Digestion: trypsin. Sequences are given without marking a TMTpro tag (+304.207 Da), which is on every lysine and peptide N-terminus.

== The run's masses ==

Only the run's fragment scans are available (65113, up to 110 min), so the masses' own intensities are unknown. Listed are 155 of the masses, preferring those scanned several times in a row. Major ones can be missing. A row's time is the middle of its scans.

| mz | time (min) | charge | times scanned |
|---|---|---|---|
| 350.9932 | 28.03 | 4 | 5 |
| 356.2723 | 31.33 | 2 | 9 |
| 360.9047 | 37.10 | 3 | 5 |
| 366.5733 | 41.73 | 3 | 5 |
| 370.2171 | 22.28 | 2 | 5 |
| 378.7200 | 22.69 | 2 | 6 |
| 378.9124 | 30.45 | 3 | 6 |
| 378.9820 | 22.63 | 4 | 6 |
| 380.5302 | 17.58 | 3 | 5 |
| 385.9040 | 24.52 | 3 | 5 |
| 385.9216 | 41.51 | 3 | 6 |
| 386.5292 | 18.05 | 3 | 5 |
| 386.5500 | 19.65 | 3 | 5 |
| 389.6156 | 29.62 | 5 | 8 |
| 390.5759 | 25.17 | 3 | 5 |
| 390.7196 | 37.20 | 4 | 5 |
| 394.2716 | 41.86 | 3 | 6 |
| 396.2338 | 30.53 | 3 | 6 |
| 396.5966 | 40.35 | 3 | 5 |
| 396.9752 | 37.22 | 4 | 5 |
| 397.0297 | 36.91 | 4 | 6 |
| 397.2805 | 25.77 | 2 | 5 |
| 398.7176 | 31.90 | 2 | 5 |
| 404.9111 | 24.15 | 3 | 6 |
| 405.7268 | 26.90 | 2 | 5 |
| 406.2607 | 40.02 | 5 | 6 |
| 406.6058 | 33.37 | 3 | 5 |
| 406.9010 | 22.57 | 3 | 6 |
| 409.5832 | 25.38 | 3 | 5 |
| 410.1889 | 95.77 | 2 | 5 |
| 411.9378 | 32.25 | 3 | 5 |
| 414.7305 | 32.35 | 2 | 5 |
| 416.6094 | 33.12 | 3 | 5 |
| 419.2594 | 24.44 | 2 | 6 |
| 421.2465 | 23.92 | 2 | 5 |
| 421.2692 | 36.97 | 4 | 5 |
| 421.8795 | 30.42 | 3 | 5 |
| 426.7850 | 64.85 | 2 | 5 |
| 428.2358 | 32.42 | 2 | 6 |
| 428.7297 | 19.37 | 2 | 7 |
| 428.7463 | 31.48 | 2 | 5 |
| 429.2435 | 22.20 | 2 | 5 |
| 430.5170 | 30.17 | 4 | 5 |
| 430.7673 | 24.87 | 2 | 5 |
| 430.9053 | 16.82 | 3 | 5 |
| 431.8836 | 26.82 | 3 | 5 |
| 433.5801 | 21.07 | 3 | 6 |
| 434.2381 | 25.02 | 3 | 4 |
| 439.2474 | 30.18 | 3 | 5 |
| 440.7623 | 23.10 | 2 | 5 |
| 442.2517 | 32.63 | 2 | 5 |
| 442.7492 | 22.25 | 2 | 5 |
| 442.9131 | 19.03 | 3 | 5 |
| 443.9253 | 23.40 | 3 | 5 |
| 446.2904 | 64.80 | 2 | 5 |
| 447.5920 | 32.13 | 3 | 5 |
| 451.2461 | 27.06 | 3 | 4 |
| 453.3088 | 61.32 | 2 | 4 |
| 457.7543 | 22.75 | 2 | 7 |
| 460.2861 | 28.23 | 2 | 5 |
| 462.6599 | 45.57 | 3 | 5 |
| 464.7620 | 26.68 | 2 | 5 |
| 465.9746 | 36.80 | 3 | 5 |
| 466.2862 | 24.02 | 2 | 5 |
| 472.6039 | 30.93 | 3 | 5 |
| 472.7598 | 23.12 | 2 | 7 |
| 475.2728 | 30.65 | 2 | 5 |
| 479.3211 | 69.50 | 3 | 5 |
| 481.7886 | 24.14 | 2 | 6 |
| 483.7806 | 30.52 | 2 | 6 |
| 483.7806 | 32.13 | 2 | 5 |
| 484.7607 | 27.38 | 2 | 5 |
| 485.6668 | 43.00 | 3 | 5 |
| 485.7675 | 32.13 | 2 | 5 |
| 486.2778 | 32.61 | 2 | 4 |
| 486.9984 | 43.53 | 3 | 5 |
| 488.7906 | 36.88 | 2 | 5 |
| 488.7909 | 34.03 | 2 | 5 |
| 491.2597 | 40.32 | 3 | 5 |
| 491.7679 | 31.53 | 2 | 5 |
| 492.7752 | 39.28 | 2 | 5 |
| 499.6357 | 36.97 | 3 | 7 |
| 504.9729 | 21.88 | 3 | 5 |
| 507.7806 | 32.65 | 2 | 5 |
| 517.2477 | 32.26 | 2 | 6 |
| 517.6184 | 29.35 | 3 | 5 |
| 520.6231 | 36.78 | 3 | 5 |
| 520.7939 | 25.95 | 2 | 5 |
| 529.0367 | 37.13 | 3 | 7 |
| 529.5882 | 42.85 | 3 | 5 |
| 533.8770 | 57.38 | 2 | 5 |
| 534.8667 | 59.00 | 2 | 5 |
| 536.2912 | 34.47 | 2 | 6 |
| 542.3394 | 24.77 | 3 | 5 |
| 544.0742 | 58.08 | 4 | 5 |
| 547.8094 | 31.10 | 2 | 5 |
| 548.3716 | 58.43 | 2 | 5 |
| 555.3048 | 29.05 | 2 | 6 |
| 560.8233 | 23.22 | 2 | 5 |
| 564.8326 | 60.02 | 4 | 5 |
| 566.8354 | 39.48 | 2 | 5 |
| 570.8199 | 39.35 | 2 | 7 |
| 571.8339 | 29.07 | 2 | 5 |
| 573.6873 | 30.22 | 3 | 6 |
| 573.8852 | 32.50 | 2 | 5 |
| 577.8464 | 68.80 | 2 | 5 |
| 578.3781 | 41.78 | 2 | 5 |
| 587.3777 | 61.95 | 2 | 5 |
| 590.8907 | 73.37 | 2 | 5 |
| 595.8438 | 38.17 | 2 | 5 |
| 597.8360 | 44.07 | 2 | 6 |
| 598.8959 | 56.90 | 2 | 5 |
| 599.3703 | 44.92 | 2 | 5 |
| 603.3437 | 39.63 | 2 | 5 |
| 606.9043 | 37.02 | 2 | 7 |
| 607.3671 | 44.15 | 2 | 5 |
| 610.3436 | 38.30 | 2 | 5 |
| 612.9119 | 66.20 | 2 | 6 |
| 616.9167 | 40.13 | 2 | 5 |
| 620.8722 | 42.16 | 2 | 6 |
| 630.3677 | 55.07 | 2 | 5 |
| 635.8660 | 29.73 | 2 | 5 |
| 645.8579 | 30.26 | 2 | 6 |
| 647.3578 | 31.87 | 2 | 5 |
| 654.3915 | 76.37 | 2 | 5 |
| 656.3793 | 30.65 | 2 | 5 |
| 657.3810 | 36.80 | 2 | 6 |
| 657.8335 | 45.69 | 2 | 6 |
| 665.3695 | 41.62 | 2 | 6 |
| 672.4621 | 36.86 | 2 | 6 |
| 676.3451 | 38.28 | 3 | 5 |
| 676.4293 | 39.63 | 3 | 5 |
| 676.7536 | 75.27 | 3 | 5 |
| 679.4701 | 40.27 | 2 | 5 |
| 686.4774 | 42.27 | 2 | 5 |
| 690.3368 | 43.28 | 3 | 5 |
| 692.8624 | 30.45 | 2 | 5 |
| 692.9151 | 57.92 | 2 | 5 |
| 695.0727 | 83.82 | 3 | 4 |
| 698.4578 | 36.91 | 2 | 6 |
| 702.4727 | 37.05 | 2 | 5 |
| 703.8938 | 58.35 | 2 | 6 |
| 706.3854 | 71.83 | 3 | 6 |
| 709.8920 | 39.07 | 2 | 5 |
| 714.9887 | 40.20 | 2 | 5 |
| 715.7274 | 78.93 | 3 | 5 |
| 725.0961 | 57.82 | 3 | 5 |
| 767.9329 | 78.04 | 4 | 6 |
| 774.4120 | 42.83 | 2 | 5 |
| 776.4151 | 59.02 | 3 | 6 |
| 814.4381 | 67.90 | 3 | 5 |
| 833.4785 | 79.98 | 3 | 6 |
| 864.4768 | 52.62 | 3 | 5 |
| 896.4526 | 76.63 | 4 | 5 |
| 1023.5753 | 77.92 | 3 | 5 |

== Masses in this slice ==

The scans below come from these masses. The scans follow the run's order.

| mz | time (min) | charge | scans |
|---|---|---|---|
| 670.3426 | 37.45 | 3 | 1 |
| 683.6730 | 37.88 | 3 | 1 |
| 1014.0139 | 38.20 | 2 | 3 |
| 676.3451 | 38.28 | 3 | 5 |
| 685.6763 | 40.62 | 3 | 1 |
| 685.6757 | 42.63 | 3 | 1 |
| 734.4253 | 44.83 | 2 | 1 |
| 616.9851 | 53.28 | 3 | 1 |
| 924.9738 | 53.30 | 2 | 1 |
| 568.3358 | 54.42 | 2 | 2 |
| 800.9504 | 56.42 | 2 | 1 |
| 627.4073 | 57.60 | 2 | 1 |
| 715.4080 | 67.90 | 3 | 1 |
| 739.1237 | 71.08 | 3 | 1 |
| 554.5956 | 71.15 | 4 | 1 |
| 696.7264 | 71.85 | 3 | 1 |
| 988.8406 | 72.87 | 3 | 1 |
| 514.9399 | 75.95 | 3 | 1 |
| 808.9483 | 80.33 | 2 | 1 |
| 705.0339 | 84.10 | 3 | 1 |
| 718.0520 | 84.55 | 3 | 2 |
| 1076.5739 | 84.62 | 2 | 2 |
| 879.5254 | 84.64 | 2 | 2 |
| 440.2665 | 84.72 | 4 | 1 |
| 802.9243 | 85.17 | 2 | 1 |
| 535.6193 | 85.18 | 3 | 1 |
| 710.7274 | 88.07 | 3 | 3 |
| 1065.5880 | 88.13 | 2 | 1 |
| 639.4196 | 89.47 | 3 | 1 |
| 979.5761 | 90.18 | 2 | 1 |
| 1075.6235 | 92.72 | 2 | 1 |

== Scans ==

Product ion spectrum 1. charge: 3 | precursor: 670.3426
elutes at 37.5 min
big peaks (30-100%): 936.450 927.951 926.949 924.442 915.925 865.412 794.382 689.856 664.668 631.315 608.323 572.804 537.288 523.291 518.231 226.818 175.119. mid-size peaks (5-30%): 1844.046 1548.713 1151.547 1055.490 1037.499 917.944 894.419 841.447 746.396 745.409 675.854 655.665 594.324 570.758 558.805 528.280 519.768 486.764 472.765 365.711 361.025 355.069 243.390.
Matched peaks:
y1 +R: 175.119
y5: 518.231
y6 +I: 631.315
y7 +Y: 794.382
y8 +A: 865.412
y9 +A: 936.450
y10 +T: 1037.499
y11 +N: 1151.547
y15: 1548.713
b4++: 365.711
b6++ +QN: 486.764
b7++ +T: 537.288
b8++ +A: 572.804
b9++ +A: 608.323
b10++ +Y: 689.856
b11++ +I: 746.396
b15++: 917.944
b5-NH3: 841.447
b7-H2O++: 528.280
parent-NH3+++: 664.668
Candidate: RTD[Dehydrated]AQNTAAYIGNGDR 50% / RT[Dehydrated]DAQNTAAYIGNGDR 40%
Localization is not certain.

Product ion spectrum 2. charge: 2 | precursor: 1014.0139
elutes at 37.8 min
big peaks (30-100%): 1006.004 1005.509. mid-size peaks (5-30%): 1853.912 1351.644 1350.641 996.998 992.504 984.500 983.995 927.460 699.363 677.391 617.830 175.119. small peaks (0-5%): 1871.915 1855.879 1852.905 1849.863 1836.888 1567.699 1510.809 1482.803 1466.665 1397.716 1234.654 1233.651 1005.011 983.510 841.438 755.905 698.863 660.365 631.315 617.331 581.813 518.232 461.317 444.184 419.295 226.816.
Matched peaks:
y1 +R: 175.119
y5: 518.232
y6 +I: 631.315
y13: 1350.641
b1 +R: 461.317
b3 +TD: 677.391
b8++: 581.813
b9 +A: 1233.651
b9++: 617.331
b10++ +Y: 698.863
b15: 1852.905
y4-NH3: 444.184
b3-NH3: 660.365
parent-H2O++: 1005.011
parent-NH3++: 1005.509
b9++ iso1: 617.830
b9 iso1: 1234.654
Candidate: RTDAQNTAAYIGNGDR 90%

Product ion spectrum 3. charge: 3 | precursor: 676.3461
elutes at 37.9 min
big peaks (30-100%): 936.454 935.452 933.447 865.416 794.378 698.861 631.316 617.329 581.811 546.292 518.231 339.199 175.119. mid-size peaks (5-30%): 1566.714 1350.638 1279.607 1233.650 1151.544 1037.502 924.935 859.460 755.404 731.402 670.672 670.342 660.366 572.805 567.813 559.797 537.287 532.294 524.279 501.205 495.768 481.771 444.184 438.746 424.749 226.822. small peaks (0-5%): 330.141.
The same neutral mass as scan 2, at another charge and at about the same time. Shared peaks include that scan's b8++, b9, b9++, b10++, y1, y5, y6 and y13.
Matched peaks:
y1 +R: 175.119
y5: 518.231
y6 +I: 631.316
y7 +Y: 794.378
y8 +A: 865.416
y9 +A: 936.454
y10 +T: 1037.502
y11 +N: 1151.544
y12 +Q: 1279.607
y13 +A: 1350.638
y15 +TD: 1566.714
b3++ +RTD: 339.199
b5++ +AQ: 438.746
b6++ +N: 495.768
b7++ +T: 546.292
b8++ +A: 581.811
b9 +A: 1233.650
b9++: 617.329
b10++ +Y: 698.861
b11++ +I: 755.404
y3-NH3: 330.141
y4-NH3: 444.184
y5-NH3: 501.205
b3-NH3: 660.366
b4-NH3: 731.402
b5-NH3: 859.460
b7-H2O++: 537.287
b8-H2O++: 572.805
parent-H2O+++: 670.342
parent-NH3+++: 670.672
Candidate: RTDAQNTAAYIGNGDR 99%

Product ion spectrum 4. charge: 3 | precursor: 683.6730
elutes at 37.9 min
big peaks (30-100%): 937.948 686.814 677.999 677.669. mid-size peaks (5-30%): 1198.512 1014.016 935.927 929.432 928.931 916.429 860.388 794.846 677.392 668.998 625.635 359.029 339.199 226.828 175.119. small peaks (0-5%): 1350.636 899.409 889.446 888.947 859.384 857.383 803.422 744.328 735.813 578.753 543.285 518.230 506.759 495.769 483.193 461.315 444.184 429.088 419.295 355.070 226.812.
Matched peaks:
y1 +R: 175.119
y4 +NGD[Cation:Na]: 483.193
y13++: 686.814
y14++ +D: 744.328
y15++ +T: 794.846
b1 +R: 461.315
b3 +TD: 677.392
b3++: 339.199
b6++ +AQN: 495.769
b15++: 937.948
y11-NH3++: 578.753
y14-NH3++: 735.813
b15-NH3++: 929.432
parent-H2O+++: 677.669
parent-NH3+++: 677.999
Candidate: RTDAQNTAAYIGNGDR plus a sodium ion in place of a proton (+21.982 Da), site not determined 30% / none of these 70%

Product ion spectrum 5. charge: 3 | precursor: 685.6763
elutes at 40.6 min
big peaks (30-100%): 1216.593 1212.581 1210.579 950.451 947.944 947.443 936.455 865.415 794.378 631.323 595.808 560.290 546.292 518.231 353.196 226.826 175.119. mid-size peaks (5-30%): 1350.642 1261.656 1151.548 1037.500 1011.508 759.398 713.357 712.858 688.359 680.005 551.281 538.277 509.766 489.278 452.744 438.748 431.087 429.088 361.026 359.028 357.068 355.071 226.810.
Compared with scan 3, this peptide measures about 27.99 Da heavier. The peaks in common include scan 3's y1, y5, y7, y8, y9, y10, y11 and y13. Shifted by that mass, divided by the ion's charge: that scan's b3++ to 353.196, b5++ to 452.744, b6++ to 509.766, b7++ to 560.290, b8++ to 595.808.
Matched peaks:
y1 +R: 175.119
y5: 518.231
y7 +YI: 794.378
y8 +A: 865.415
y9 +A: 936.455
y10 +T: 1037.500
y11 +N: 1151.548
y13 +AQ: 1350.642
b3++ +RT[Formyl]D: 353.196
b5++ +AQ: 452.744
b6++ +N: 509.766
b7++ +T: 560.290
b8++ +A: 595.808
b9 +A: 1261.656
b10++ +Y: 712.858
b3-NH3: 688.359
b4-NH3: 759.398
b7-H2O++: 551.281
parent-NH3+++: 680.005
b10++ iso1: 713.357
Candidate: RT[Formyl]DAQNTAAYIGNGDR 85% / none of these 15%

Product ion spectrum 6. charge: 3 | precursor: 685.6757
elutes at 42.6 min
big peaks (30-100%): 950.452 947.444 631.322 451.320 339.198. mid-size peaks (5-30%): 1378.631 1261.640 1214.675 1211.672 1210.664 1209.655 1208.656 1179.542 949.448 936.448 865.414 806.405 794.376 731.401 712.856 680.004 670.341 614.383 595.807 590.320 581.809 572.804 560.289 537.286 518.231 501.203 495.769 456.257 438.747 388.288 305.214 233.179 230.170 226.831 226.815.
The same precursor as scan 5, but 2 min later. A modification may sit on another residue here, which would move the fragments between the two sites. Shared peaks include that scan's b7++, b8++, b9, b10++, y5, y7, y8 and y9.
Matched peaks:
y5: 518.231
y6 +I: 631.322
y7 +Y: 794.376
y8 +A: 865.414
y9 +A: 936.448
y11 +NT[Formyl]: 1179.542
y13 +AQ: 1378.631
b3++ +RTD: 339.198
b5++ +AQ: 438.747
b6++ +N: 495.769
b7++ +T[Formyl]: 560.289
b8++ +A: 595.807
b9 +A: 1261.640
b10++ +Y: 712.856
y5-NH3: 501.203
b4-NH3: 731.401
parent-NH3+++: 680.004
whole tag: 305.214
Candidate: RTDAQNT[Formyl]AAYIGNGDR 90%

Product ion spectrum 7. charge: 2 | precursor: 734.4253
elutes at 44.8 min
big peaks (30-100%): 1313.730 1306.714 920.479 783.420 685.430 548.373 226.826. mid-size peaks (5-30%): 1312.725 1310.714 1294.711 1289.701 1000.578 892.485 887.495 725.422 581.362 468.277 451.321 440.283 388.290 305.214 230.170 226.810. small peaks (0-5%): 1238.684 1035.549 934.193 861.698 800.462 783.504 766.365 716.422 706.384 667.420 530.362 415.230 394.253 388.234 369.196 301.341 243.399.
Matched peaks:
y1 +K: 451.321
y2 +P: 548.373
y3 +H: 685.430
y4 +D: 800.462
y5 +S: 887.495
y6 +L: 1000.578
b1 +Y: 468.277
b2 +L: 581.362
b4 +SD: 783.420
b5 +H: 920.479
y2-H2O: 530.362
y3-H2O: 667.420
a1: 440.283
a5: 892.485
parent-H2O++: 725.422
whole tag: 305.214
Candidate: YLSDHPK 99%

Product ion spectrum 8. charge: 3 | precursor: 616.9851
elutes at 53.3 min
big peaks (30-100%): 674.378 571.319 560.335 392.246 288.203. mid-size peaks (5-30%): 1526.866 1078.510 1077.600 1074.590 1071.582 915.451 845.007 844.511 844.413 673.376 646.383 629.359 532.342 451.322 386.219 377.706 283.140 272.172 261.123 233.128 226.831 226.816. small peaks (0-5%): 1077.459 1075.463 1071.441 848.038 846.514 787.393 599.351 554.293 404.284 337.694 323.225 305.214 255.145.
Matched peaks:
y2 +LR: 288.203
y5 +PAD: 571.319
y7 +TD: 787.393
y8 +G: 844.413
y9 +A: 915.451
y10 +Y: 1078.510
b1 +S: 392.246
b3 +PA: 560.335
b4 +N: 674.378
y5-NH3: 554.293
a3: 532.342
a4: 646.383
int. PY-CO: 233.128
int. PY: 261.123
int. PAN: 283.140
whole tag: 305.214
Candidate: SPANPYAGTDPADLR 99%

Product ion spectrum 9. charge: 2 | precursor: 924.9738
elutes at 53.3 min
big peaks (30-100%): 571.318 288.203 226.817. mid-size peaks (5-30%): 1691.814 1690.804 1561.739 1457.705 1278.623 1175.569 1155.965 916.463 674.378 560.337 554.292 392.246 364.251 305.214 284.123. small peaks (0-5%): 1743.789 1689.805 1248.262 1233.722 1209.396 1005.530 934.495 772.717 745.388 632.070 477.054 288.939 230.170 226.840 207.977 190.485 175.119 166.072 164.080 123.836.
The same neutral mass as scan 8, in a different charge state and at about the same time. The peaks in common include that scan's b1, b3, b4, y2 and y5.
Matched peaks:
y1 +R: 175.119
y2 +L: 288.203
y5 +PAD: 571.318
y11: 1175.569
y14 +PAN: 1457.705
b1 +S: 392.246
b3 +PA: 560.337
b4 +N: 674.378
b6 +PY: 934.495
b7 +A: 1005.530
b10 +GTD: 1278.623
b13 +PAD: 1561.739
y5-NH3: 554.292
a1: 364.251
parent-NH3++: 916.463
int. DPA: 284.123
whole tag: 305.214
Candidate: SPANPYAGTDPADLR 99%

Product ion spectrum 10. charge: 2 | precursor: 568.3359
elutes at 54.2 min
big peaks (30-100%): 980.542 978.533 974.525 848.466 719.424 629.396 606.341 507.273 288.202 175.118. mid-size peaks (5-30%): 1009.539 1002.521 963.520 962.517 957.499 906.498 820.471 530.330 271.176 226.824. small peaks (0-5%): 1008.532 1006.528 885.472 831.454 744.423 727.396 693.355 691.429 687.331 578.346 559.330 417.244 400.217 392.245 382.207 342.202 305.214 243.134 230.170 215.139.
Matched peaks:
y1 +R: 175.118
y2 +I: 288.202
y3 +E: 417.244
y4 +I: 530.330
y5 +V: 629.396
y6 +D: 744.423
b1 +S: 392.245
b2 +D: 507.273
b3 +V: 606.341
b4 +I: 719.424
b5 +E: 848.466
y2-NH3: 271.176
y3-NH3: 400.217
y6-NH3: 727.396
a3: 578.346
a4: 691.429
a5: 820.471
parent-H2O++: 559.330
int. IE-CO: 215.139
int. IE: 243.134
int. VIE: 342.202
whole tag: 305.214
Candidate: SDVIEIR 99%

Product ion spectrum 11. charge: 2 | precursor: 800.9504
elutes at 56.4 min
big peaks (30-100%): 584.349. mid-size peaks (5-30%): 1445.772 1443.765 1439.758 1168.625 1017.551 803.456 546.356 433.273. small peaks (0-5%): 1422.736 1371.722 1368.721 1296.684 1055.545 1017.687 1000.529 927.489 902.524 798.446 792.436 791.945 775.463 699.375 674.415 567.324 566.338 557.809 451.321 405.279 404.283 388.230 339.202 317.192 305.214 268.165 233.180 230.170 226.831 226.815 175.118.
Matched peaks:
y1 +R: 175.118
y3 +AA: 317.192
y4 +A: 388.230
y6 +PV: 584.349
y7 +D: 699.375
y8 +V: 798.446
y9 +E: 927.489
y10 +Q: 1055.545
y11 +L: 1168.625
b1 +Q: 433.273
b2 +L: 546.356
b3 +Q: 674.415
b4 +E: 803.456
b5 +V: 902.524
b6 +D: 1017.551
y6-NH3: 567.324
b6-NH3: 1000.529
a1: 405.279
a4: 775.463
parent-H2O++: 791.945
parent-NH3++: 792.436
int. PVA: 268.165
int. PVAA: 339.202
whole tag: 305.214
Candidate: QLQEVDPVAAAR 99%

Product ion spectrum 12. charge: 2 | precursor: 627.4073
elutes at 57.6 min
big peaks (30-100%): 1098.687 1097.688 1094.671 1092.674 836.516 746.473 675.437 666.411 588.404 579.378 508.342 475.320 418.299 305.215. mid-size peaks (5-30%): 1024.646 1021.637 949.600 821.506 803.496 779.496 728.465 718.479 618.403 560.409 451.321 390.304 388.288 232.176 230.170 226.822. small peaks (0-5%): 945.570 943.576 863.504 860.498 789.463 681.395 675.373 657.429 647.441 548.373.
Matched peaks:
y1 +K: 451.321
y2 +G: 508.342
y3 +A: 579.378
y4 +S: 666.411
y5 +L: 779.496
y6 +G: 836.516
b1 +L: 418.299
b2 +G: 475.320
b3 +L: 588.404
b4 +S: 675.437
b5 +A: 746.473
b6 +G: 803.496
b4-H2O: 657.429
b5-H2O: 728.465
a1: 390.304
a3: 560.409
a4: 647.441
a5: 718.479
parent-H2O++: 618.403
whole tag: 305.215
Candidate: LGLSAGK 95%

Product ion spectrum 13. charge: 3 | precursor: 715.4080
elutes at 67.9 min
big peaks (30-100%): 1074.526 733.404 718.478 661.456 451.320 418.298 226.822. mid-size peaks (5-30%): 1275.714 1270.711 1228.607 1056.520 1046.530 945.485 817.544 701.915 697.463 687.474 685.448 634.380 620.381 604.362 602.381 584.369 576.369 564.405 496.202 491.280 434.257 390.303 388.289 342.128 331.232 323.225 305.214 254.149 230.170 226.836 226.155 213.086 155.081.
Matched peaks:
y1 +K: 451.320
y2 +I: 564.405
y3 +P: 661.456
y3++: 331.232
y4 +G: 718.478
y5 +V: 817.544
b1 +E: 434.257
b2 +G: 491.280
b3 +I: 604.362
b4 +E: 733.404
b6 +PD: 945.485
b7 +Q[Deamidated]: 1074.526
b9 +PG: 1228.607
b7-H2O: 1056.520
a3: 576.369
a7: 1046.530
int. PG: 155.081
int. PD: 213.086
int. PGV: 254.149
int. EPD: 342.128
int. PDQ[Deamidated]PG: 496.202
whole tag: 305.214
Candidate: EGIEPDQ[Deamidated]PGVVGPIK 99%

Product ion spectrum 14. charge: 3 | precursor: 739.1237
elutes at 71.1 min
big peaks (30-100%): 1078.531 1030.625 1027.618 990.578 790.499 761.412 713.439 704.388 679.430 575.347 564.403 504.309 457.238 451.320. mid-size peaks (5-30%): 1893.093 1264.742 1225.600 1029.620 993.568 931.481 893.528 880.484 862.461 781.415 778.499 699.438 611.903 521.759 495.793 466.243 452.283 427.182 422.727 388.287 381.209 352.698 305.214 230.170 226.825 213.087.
Matched peaks:
y1 +K: 451.320
y2 +I: 564.403
y4 +PE: 790.499
y5++ +K: 611.903
b1 +F: 452.283
b5: 781.415
b6 +V: 880.484
b7 +L: 993.568
b8++ +K: 713.439
whole tag: 305.214
Candidate: FGANSVLKPEIK 99%
Likely co-fragmented peptide: GAAAEGTSEFPDVDLK (3+), giving b3 504.309, b4 575.347, y3 679.430, b5 704.388, b6 761.412, y4 778.499, b7 862.461, y5 893.528, y6 990.578, b9 1078.531, b10 1225.600

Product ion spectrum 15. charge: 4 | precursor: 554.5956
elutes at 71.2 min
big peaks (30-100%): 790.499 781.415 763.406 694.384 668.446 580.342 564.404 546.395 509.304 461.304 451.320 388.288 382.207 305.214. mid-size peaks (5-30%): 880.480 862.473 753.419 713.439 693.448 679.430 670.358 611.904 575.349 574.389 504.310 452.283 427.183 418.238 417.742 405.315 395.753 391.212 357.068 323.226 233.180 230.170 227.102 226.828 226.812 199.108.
The same neutral mass as scan 14, at another charge and at about the same time. Recurring here: that scan's b1, b5, b6, b8++, y1, y2, y4 and y5++.
Matched peaks:
y1 +K: 451.320
y2 +I: 564.404
y3 +E: 693.448
y4 +P: 790.499
y4++: 395.753
y5++ +K: 611.904
y6++ +L: 668.446
b1 +F: 452.283
b2 +G: 509.304
b3 +A: 580.342
b4 +N: 694.384
b5 +S: 781.415
b6 +V: 880.480
b8++ +LK: 713.439
y2-H2O: 546.395
b5-H2O: 763.406
b6-H2O: 862.473
a5: 753.419
int. PE-CO: 199.108
int. PE: 227.102
whole tag: 305.214
Candidate: FGANSVLKPEIK 99%

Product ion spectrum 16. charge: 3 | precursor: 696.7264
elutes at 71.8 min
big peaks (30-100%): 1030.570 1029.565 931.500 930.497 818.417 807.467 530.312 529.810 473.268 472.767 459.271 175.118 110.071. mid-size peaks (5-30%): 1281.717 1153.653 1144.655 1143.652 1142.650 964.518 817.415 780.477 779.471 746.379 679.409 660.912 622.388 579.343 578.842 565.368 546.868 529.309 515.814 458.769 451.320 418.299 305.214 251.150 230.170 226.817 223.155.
Matched peaks: none made
Candidate: no reliable match
Part of the spectrum fits: LFGGQHLVIAQQSLDR (3+), giving y1 175.118, b2 565.368, b3 622.388, b4 679.409, y6 746.379, b5 807.467, y7 817.415, y8 930.497, y9 1029.565, y10 1142.650

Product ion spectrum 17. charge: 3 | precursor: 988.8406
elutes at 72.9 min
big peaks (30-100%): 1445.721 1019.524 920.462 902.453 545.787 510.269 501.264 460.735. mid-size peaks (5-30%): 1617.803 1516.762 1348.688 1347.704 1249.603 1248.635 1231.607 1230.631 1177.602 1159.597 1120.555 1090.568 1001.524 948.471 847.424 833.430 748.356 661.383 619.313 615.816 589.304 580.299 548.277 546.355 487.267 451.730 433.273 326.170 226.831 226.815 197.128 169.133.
Matched peaks:
y5: 548.277
y6 +A: 619.313
y7 +E: 748.356
y8 +V: 847.424
y9 +T: 948.471
y11 +TA: 1120.555
y12 +E: 1249.603
y14 +PV: 1445.721
y15 +A: 1516.762
y16 +T: 1617.803
b1 +Q: 433.273
b2 +I: 546.355
b3 +D: 661.383
b5 +GD: 833.430
b6 +S: 920.462
b7 +V: 1019.524
b8 +A: 1090.568
b9 +S: 1177.602
b10 +A: 1248.635
b11 +V: 1347.704
b6-H2O: 902.453
b7-H2O: 1001.524
b9-H2O: 1159.597
b10-H2O: 1230.631
b10-NH3: 1231.607
int. PV-CO: 169.133
int. PV: 197.128
int. PVE: 326.170
Candidate: QIDGDSVASAVTAPVETATVEAGTNTR 99%

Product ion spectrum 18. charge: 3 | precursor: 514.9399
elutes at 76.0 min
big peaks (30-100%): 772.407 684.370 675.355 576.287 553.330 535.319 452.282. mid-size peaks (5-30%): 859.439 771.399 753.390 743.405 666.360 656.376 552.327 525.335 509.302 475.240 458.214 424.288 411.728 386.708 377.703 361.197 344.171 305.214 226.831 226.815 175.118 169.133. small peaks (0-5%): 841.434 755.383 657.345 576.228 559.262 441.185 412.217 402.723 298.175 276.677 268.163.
Matched peaks:
y1 +R: 175.118
y2 +W: 361.197
y3 +N: 475.240
y4 +T: 576.287
y5 +V: 675.355
y6 +P: 772.407
y6++: 386.708
y7 +S: 859.439
b1 +F: 452.282
b2 +T: 553.330
b3 +M: 684.370
b4 +S: 771.399
y2-NH3: 344.171
y3-NH3: 458.214
y4-NH3: 559.262
y5-H2O: 657.345
y6-NH3: 755.383
y6-H2O++: 377.703
y7-H2O: 841.434
b2-H2O: 535.319
b3-H2O: 666.360
b4-H2O: 753.390
a1: 424.288
a2: 525.335
a3: 656.376
a4: 743.405
int. PVT: 298.175
int. PVTN: 412.217
whole tag: 305.214
Candidate: FTMSPVTNWR 99%

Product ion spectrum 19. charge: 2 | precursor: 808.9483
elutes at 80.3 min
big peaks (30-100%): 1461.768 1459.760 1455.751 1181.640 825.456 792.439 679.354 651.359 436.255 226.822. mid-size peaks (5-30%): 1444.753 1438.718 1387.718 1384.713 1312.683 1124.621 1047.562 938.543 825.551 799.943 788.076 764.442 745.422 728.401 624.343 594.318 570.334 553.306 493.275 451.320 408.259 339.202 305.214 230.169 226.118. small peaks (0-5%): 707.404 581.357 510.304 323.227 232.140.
Matched peaks:
y2 +GR: 232.140
y5 +PQL: 570.334
y7 +SA: 728.401
y8 +P: 825.456
y9 +L: 938.543
y10 +W: 1124.621
y11 +G: 1181.640
b1 +M: 436.255
b2 +G: 493.275
b3 +W: 679.354
b4 +L: 792.439
b7 +PSA: 1047.562
y5-NH3: 553.306
y6-NH3: 624.343
a1: 408.259
a3: 651.359
a4: 764.442
parent-H2O++: 799.943
int. PQ: 226.118
int. PQL: 339.202
whole tag: 305.214
Candidate: MGWLPSAPQLGR 99%

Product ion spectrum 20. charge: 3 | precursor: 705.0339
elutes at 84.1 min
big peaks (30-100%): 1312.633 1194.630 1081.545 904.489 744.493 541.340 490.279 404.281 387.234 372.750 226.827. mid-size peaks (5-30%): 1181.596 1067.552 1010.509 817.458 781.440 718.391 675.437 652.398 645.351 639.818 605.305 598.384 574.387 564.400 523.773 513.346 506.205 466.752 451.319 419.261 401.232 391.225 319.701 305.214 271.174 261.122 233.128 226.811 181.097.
Matched peaks:
y4: 490.279
y5 +D: 605.305
y6 +L: 718.391
y7 +V: 817.458
y8 +S: 904.489
y9 +Y: 1067.552
y10 +N: 1181.596
y11 +M: 1312.633
b1 +V: 404.281
b2 +H: 541.340
b2++: 271.174
b3++ +P: 319.701
b4++ +Y: 401.232
b5++ +M: 466.752
b6++ +N: 523.773
b8-H2O++: 639.818
a2: 513.346
int. PY-CO: 233.128
int. PY: 261.122
int. PYMN: 506.205
whole tag: 305.214
Candidate: VHPYMNYSVLDAMLR 99%

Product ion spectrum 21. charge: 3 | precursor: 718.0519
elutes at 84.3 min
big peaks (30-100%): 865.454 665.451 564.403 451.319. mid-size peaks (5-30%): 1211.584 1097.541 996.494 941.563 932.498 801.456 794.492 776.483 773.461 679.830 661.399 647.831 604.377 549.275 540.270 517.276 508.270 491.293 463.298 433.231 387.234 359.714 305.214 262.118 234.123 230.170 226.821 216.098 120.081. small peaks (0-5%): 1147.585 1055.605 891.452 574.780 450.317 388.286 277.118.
Matched peaks:
y1 +K: 451.319
y2 +I: 564.403
y3 +T: 665.451
y4 +E: 794.492
y5 +F: 941.563
y6 +N: 1055.605
b1 +W: 491.293
b2 +L: 604.377
b3 +G: 661.399
b5 +GM[Oxidation]: 865.454
b6 +M: 996.494
b7 +T: 1097.541
b8 +N: 1211.584
y4-H2O: 776.483
b5-CH4SO: 801.456
b6-CH4SO: 932.498
b8-CH4SO: 1147.585
a1: 463.298
int. TN: 216.098
int. NF-CO: 234.123
int. NF: 262.118
int. FE: 277.118
imm(F): 120.081
whole tag: 305.214
Candidate: WLGGM[Oxidation]MTNFETIK 99%

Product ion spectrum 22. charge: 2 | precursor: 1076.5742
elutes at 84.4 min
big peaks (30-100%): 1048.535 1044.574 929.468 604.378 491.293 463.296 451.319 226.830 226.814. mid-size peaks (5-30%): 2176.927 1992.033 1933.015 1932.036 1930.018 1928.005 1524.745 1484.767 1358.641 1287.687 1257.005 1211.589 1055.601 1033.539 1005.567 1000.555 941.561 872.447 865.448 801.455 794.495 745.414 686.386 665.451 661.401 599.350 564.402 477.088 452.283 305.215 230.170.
Same neutral mass as scan 21, at another charge and at about the same time. Recurring here: scan 21's b5, b8, y1, y2, y3, y4, y5 and y6.
Matched peaks:
y1 +K: 451.319
y2 +I: 564.402
y3 +T: 665.451
y4 +E: 794.495
y5 +F: 941.561
y6 +N: 1055.601
y8 +MT: 1287.687
b1 +W: 491.293
b2 +L: 604.378
b3 +G: 661.401
b5 +GM[Oxidation]: 865.448
b8 +MTN: 1211.589
b9 +F: 1358.641
y11-CH4SO: 1484.767
b5-CH4SO: 801.455
b7-CH4SO: 1033.539
b11-CH4SO: 1524.745
a1: 463.296
parent-CH4SO++: 1044.574
whole tag: 305.215
Candidate: WLGGM[Oxidation]MTNFETIK 99%

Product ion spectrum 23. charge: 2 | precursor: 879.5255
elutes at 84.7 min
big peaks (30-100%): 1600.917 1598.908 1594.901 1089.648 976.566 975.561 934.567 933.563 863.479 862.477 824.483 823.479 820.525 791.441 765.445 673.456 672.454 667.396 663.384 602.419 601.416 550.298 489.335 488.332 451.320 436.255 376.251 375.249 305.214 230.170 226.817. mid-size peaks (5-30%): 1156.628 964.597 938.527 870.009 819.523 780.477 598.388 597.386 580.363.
Matched peaks:
y1 +K: 451.320
y2 +F: 598.388
y4 +PE: 824.483
y5 +N: 938.527
y7 +AF: 1156.628
b1 +A: 376.251
b2 +L: 489.335
b3 +I: 602.419
b4 +A: 673.456
b5 +F: 820.525
b6 +N: 934.567
whole tag: 305.214
Candidate: ALIAFNPEFK 99%

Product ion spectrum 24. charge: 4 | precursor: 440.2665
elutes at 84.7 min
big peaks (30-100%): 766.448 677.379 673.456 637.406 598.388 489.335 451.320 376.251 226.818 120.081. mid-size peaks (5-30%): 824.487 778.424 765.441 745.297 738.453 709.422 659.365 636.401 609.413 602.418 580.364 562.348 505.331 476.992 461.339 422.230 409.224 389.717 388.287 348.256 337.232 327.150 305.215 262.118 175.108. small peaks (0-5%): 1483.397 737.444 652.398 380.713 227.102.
Same neutral mass as scan 23, in a different charge state and at about the same time. Recurring here: scan 23's b1, b2, b3, b4, y1, y2 and y4.
Matched peaks:
y1 +K: 451.320
y2 +F: 598.388
y4 +PE: 824.487
b1 +A: 376.251
b2 +L: 489.335
b3 +I: 602.418
b4 +A: 673.456
y3-H2O: 709.422
a1: 348.256
a2: 461.339
int. PE: 227.102
int. FN: 262.118
imm(F): 120.081
whole tag: 305.215
Candidate: ALIAFNPEFK 99%

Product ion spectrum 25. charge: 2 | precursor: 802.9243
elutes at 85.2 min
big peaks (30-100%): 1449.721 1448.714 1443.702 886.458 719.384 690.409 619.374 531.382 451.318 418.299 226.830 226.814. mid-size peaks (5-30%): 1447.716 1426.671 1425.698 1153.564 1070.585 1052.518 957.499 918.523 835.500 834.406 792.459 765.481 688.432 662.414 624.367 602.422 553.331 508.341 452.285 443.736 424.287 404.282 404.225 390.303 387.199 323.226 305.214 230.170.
Matched peaks:
y3 +TQR: 404.225
y6 +ALM: 719.384
y7 +D: 834.406
y9 +AF: 1052.518
y10 +T: 1153.564
b1 +F: 452.285
b2 +T: 553.331
b3 +A: 624.367
b5 +FD: 886.458
b6 +A: 957.499
b7 +L: 1070.585
y3-NH3: 387.199
a1: 424.287
whole tag: 305.214
Candidate: FTAFDALMTQR 99%

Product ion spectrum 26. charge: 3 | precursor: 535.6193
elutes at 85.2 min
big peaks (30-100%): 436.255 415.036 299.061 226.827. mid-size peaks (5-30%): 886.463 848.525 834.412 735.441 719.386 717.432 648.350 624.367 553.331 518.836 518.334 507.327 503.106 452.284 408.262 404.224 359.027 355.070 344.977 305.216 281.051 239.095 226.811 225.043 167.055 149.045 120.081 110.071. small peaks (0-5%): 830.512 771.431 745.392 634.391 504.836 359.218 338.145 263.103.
Same neutral mass as scan 25, in a different charge state and at about the same time. Recurring here: scan 25's b1, b2, b3, b5, y3, y6 and y7.
Matched peaks:
y3 +TQR: 404.224
y5 +LM: 648.350
y6 +A: 719.386
y7 +D: 834.412
b1 +F: 452.284
b2 +T: 553.331
b3 +A: 624.367
b4 +F: 771.431
b5 +D: 886.463
imm(F): 120.081
whole tag: 305.216
Candidate: FTAFDALMTQR 99%

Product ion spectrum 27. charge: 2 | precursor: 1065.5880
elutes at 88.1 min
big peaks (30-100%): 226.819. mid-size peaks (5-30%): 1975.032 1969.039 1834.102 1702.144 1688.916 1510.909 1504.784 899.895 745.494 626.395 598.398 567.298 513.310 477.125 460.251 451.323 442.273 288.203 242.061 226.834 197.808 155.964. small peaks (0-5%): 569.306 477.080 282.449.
Matched peaks:
y2 +IR: 288.203
y4 +GD: 460.251
y13: 1504.784
y15 +AL: 1688.916
b1 +H: 442.273
b2 +A: 513.310
b3 +L: 626.395
a3: 598.398
Candidate: HALPMINILTFDGDIR 90%

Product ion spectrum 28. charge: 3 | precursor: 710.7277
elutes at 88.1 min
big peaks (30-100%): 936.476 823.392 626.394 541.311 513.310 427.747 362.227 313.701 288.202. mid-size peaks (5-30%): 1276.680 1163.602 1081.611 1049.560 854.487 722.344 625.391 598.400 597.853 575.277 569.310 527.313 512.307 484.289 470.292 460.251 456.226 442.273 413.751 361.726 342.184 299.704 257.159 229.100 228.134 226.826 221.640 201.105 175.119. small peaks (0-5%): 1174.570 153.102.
The same neutral mass as scan 27, at another charge and at about the same time. Recurring here: that scan's b1, b2, b3, y2 and y4.
Matched peaks:
y1 +R: 175.119
y2 +I: 288.202
y4 +GD: 460.251
y5 +D: 575.277
y6 +F: 722.344
y7 +T: 823.392
y8 +L: 936.476
y9 +I: 1049.560
y10 +N: 1163.602
y11 +I: 1276.680
b1 +H: 442.273
b1++: 221.640
b2 +A: 513.310
b2++: 257.159
b3 +L: 626.394
b3++: 313.701
b4++ +P: 362.227
b5 +M: 854.487
b5++: 427.747
b6++ +I: 484.289
b7 +N: 1081.611
b7++: 541.311
b8++ +I: 597.853
a3: 598.400
int. PM-CO: 201.105
int. IN: 228.134
int. PM: 229.100
int. LPM: 342.184
int. PMIN: 456.226
int. PMINI: 569.310
Candidate: HALPMINILTFDGDIR 99%

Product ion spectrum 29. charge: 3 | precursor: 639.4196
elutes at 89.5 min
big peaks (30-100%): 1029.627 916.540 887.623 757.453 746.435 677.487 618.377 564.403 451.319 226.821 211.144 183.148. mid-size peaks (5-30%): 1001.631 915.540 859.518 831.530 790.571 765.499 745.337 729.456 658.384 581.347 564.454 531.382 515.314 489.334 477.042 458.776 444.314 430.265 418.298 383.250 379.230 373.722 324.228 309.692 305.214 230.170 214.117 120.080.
Matched peaks:
y1 +K: 451.319
y2 +I: 564.403
y3 +I: 677.487
y4 +I: 790.571
y5 +P: 887.623
y5++: 444.314
b1 +I: 418.298
b2 +A: 489.334
b3 +E: 618.377
b4 +Q: 746.435
b5 +I: 859.518
b6 +G: 916.540
b7 +L: 1029.627
a5: 831.530
a7: 1001.631
int. LP-CO: 183.148
int. LP: 211.144
int. LPI: 324.228
whole tag: 305.214
Candidate: IAEQIGLPIIIK 99%

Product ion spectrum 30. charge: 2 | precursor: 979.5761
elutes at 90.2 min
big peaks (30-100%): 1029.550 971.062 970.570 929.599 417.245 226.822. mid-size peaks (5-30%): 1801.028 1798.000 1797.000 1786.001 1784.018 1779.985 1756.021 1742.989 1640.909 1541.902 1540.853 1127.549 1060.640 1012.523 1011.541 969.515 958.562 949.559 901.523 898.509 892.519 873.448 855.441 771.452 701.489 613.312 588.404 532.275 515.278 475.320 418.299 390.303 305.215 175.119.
Matched peaks:
y1 +R: 175.119
y3 +IE: 417.245
y4 +D: 532.275
y7 +PLR: 898.509
y8 +M: 1029.550
y8++: 515.278
y13: 1540.853
b1 +I: 418.299
b2 +G: 475.320
b3 +L: 588.404
b4 +L: 701.489
b6 +LD: 929.599
b7 +M: 1060.640
b11: 1541.902
b11++: 771.452
b13 +IE: 1784.018
b13++: 892.519
y8-H2O: 1011.541
y8-NH3: 1012.523
y9-NH3: 1127.549
a1: 390.303
parent-H2O++: 970.570
parent-NH3++: 971.062
whole tag: 305.215
Candidate: IGLLLDMPLRDIER 99%

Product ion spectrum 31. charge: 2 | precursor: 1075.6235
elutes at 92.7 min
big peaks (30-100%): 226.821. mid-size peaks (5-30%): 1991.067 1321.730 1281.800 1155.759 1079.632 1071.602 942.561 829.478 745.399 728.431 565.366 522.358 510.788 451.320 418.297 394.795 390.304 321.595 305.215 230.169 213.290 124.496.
Matched peaks:
y1 +K: 451.320
y2 +A: 522.358
y7: 1079.632
b1 +L: 418.297
b2 +F: 565.366
b3 +Y: 728.431
b4 +T: 829.478
b5 +L: 942.561
b6 +E: 1071.602
a1: 390.304
whole tag: 305.215
Candidate: LFYTLEPAFELAK 99%

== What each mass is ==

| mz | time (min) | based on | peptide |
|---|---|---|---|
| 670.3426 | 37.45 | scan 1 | RTD[Dehydrated]AQNTAAYIGNGDR (site uncertain) |
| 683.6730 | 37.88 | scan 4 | RTDAQNTAAYIGNGDR + a sodium ion in place of a proton (+21.982 Da) (site open) (only a guess) |
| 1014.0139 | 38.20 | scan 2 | RTDAQNTAAYIGNGDR |
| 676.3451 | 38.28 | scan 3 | RTDAQNTAAYIGNGDR |
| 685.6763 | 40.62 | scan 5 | RT[Formyl]DAQNTAAYIGNGDR |
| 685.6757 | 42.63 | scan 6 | RTDAQNT[Formyl]AAYIGNGDR |
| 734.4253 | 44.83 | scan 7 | YLSDHPK |
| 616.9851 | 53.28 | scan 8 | SPANPYAGTDPADLR |
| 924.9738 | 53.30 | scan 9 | SPANPYAGTDPADLR |
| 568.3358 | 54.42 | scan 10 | SDVIEIR |
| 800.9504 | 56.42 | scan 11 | QLQEVDPVAAAR |
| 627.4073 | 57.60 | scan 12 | LGLSAGK |
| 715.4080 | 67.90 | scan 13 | EGIEPDQ[Deamidated]PGVVGPIK |
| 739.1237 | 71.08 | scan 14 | FGANSVLKPEIK |
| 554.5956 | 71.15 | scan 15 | FGANSVLKPEIK |
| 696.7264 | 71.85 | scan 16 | unlabelled |
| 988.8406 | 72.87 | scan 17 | QIDGDSVASAVTAPVETATVEAGTNTR |
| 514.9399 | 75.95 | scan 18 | FTMSPVTNWR |
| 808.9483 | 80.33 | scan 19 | MGWLPSAPQLGR |
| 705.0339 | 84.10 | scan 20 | VHPYMNYSVLDAMLR |
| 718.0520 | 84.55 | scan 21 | WLGGM[Oxidation]MTNFETIK |
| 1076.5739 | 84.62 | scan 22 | WLGGM[Oxidation]MTNFETIK |
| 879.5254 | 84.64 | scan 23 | ALIAFNPEFK |
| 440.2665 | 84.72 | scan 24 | ALIAFNPEFK |
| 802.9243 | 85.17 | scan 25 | FTAFDALMTQR |
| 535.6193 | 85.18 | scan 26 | FTAFDALMTQR |
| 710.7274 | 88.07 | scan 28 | HALPMINILTFDGDIR |
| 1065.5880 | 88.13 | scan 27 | HALPMINILTFDGDIR |
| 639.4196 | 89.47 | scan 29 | IAEQIGLPIIIK |
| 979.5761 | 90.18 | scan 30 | IGLLLDMPLRDIER |
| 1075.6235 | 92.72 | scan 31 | LFYTLEPAFELAK |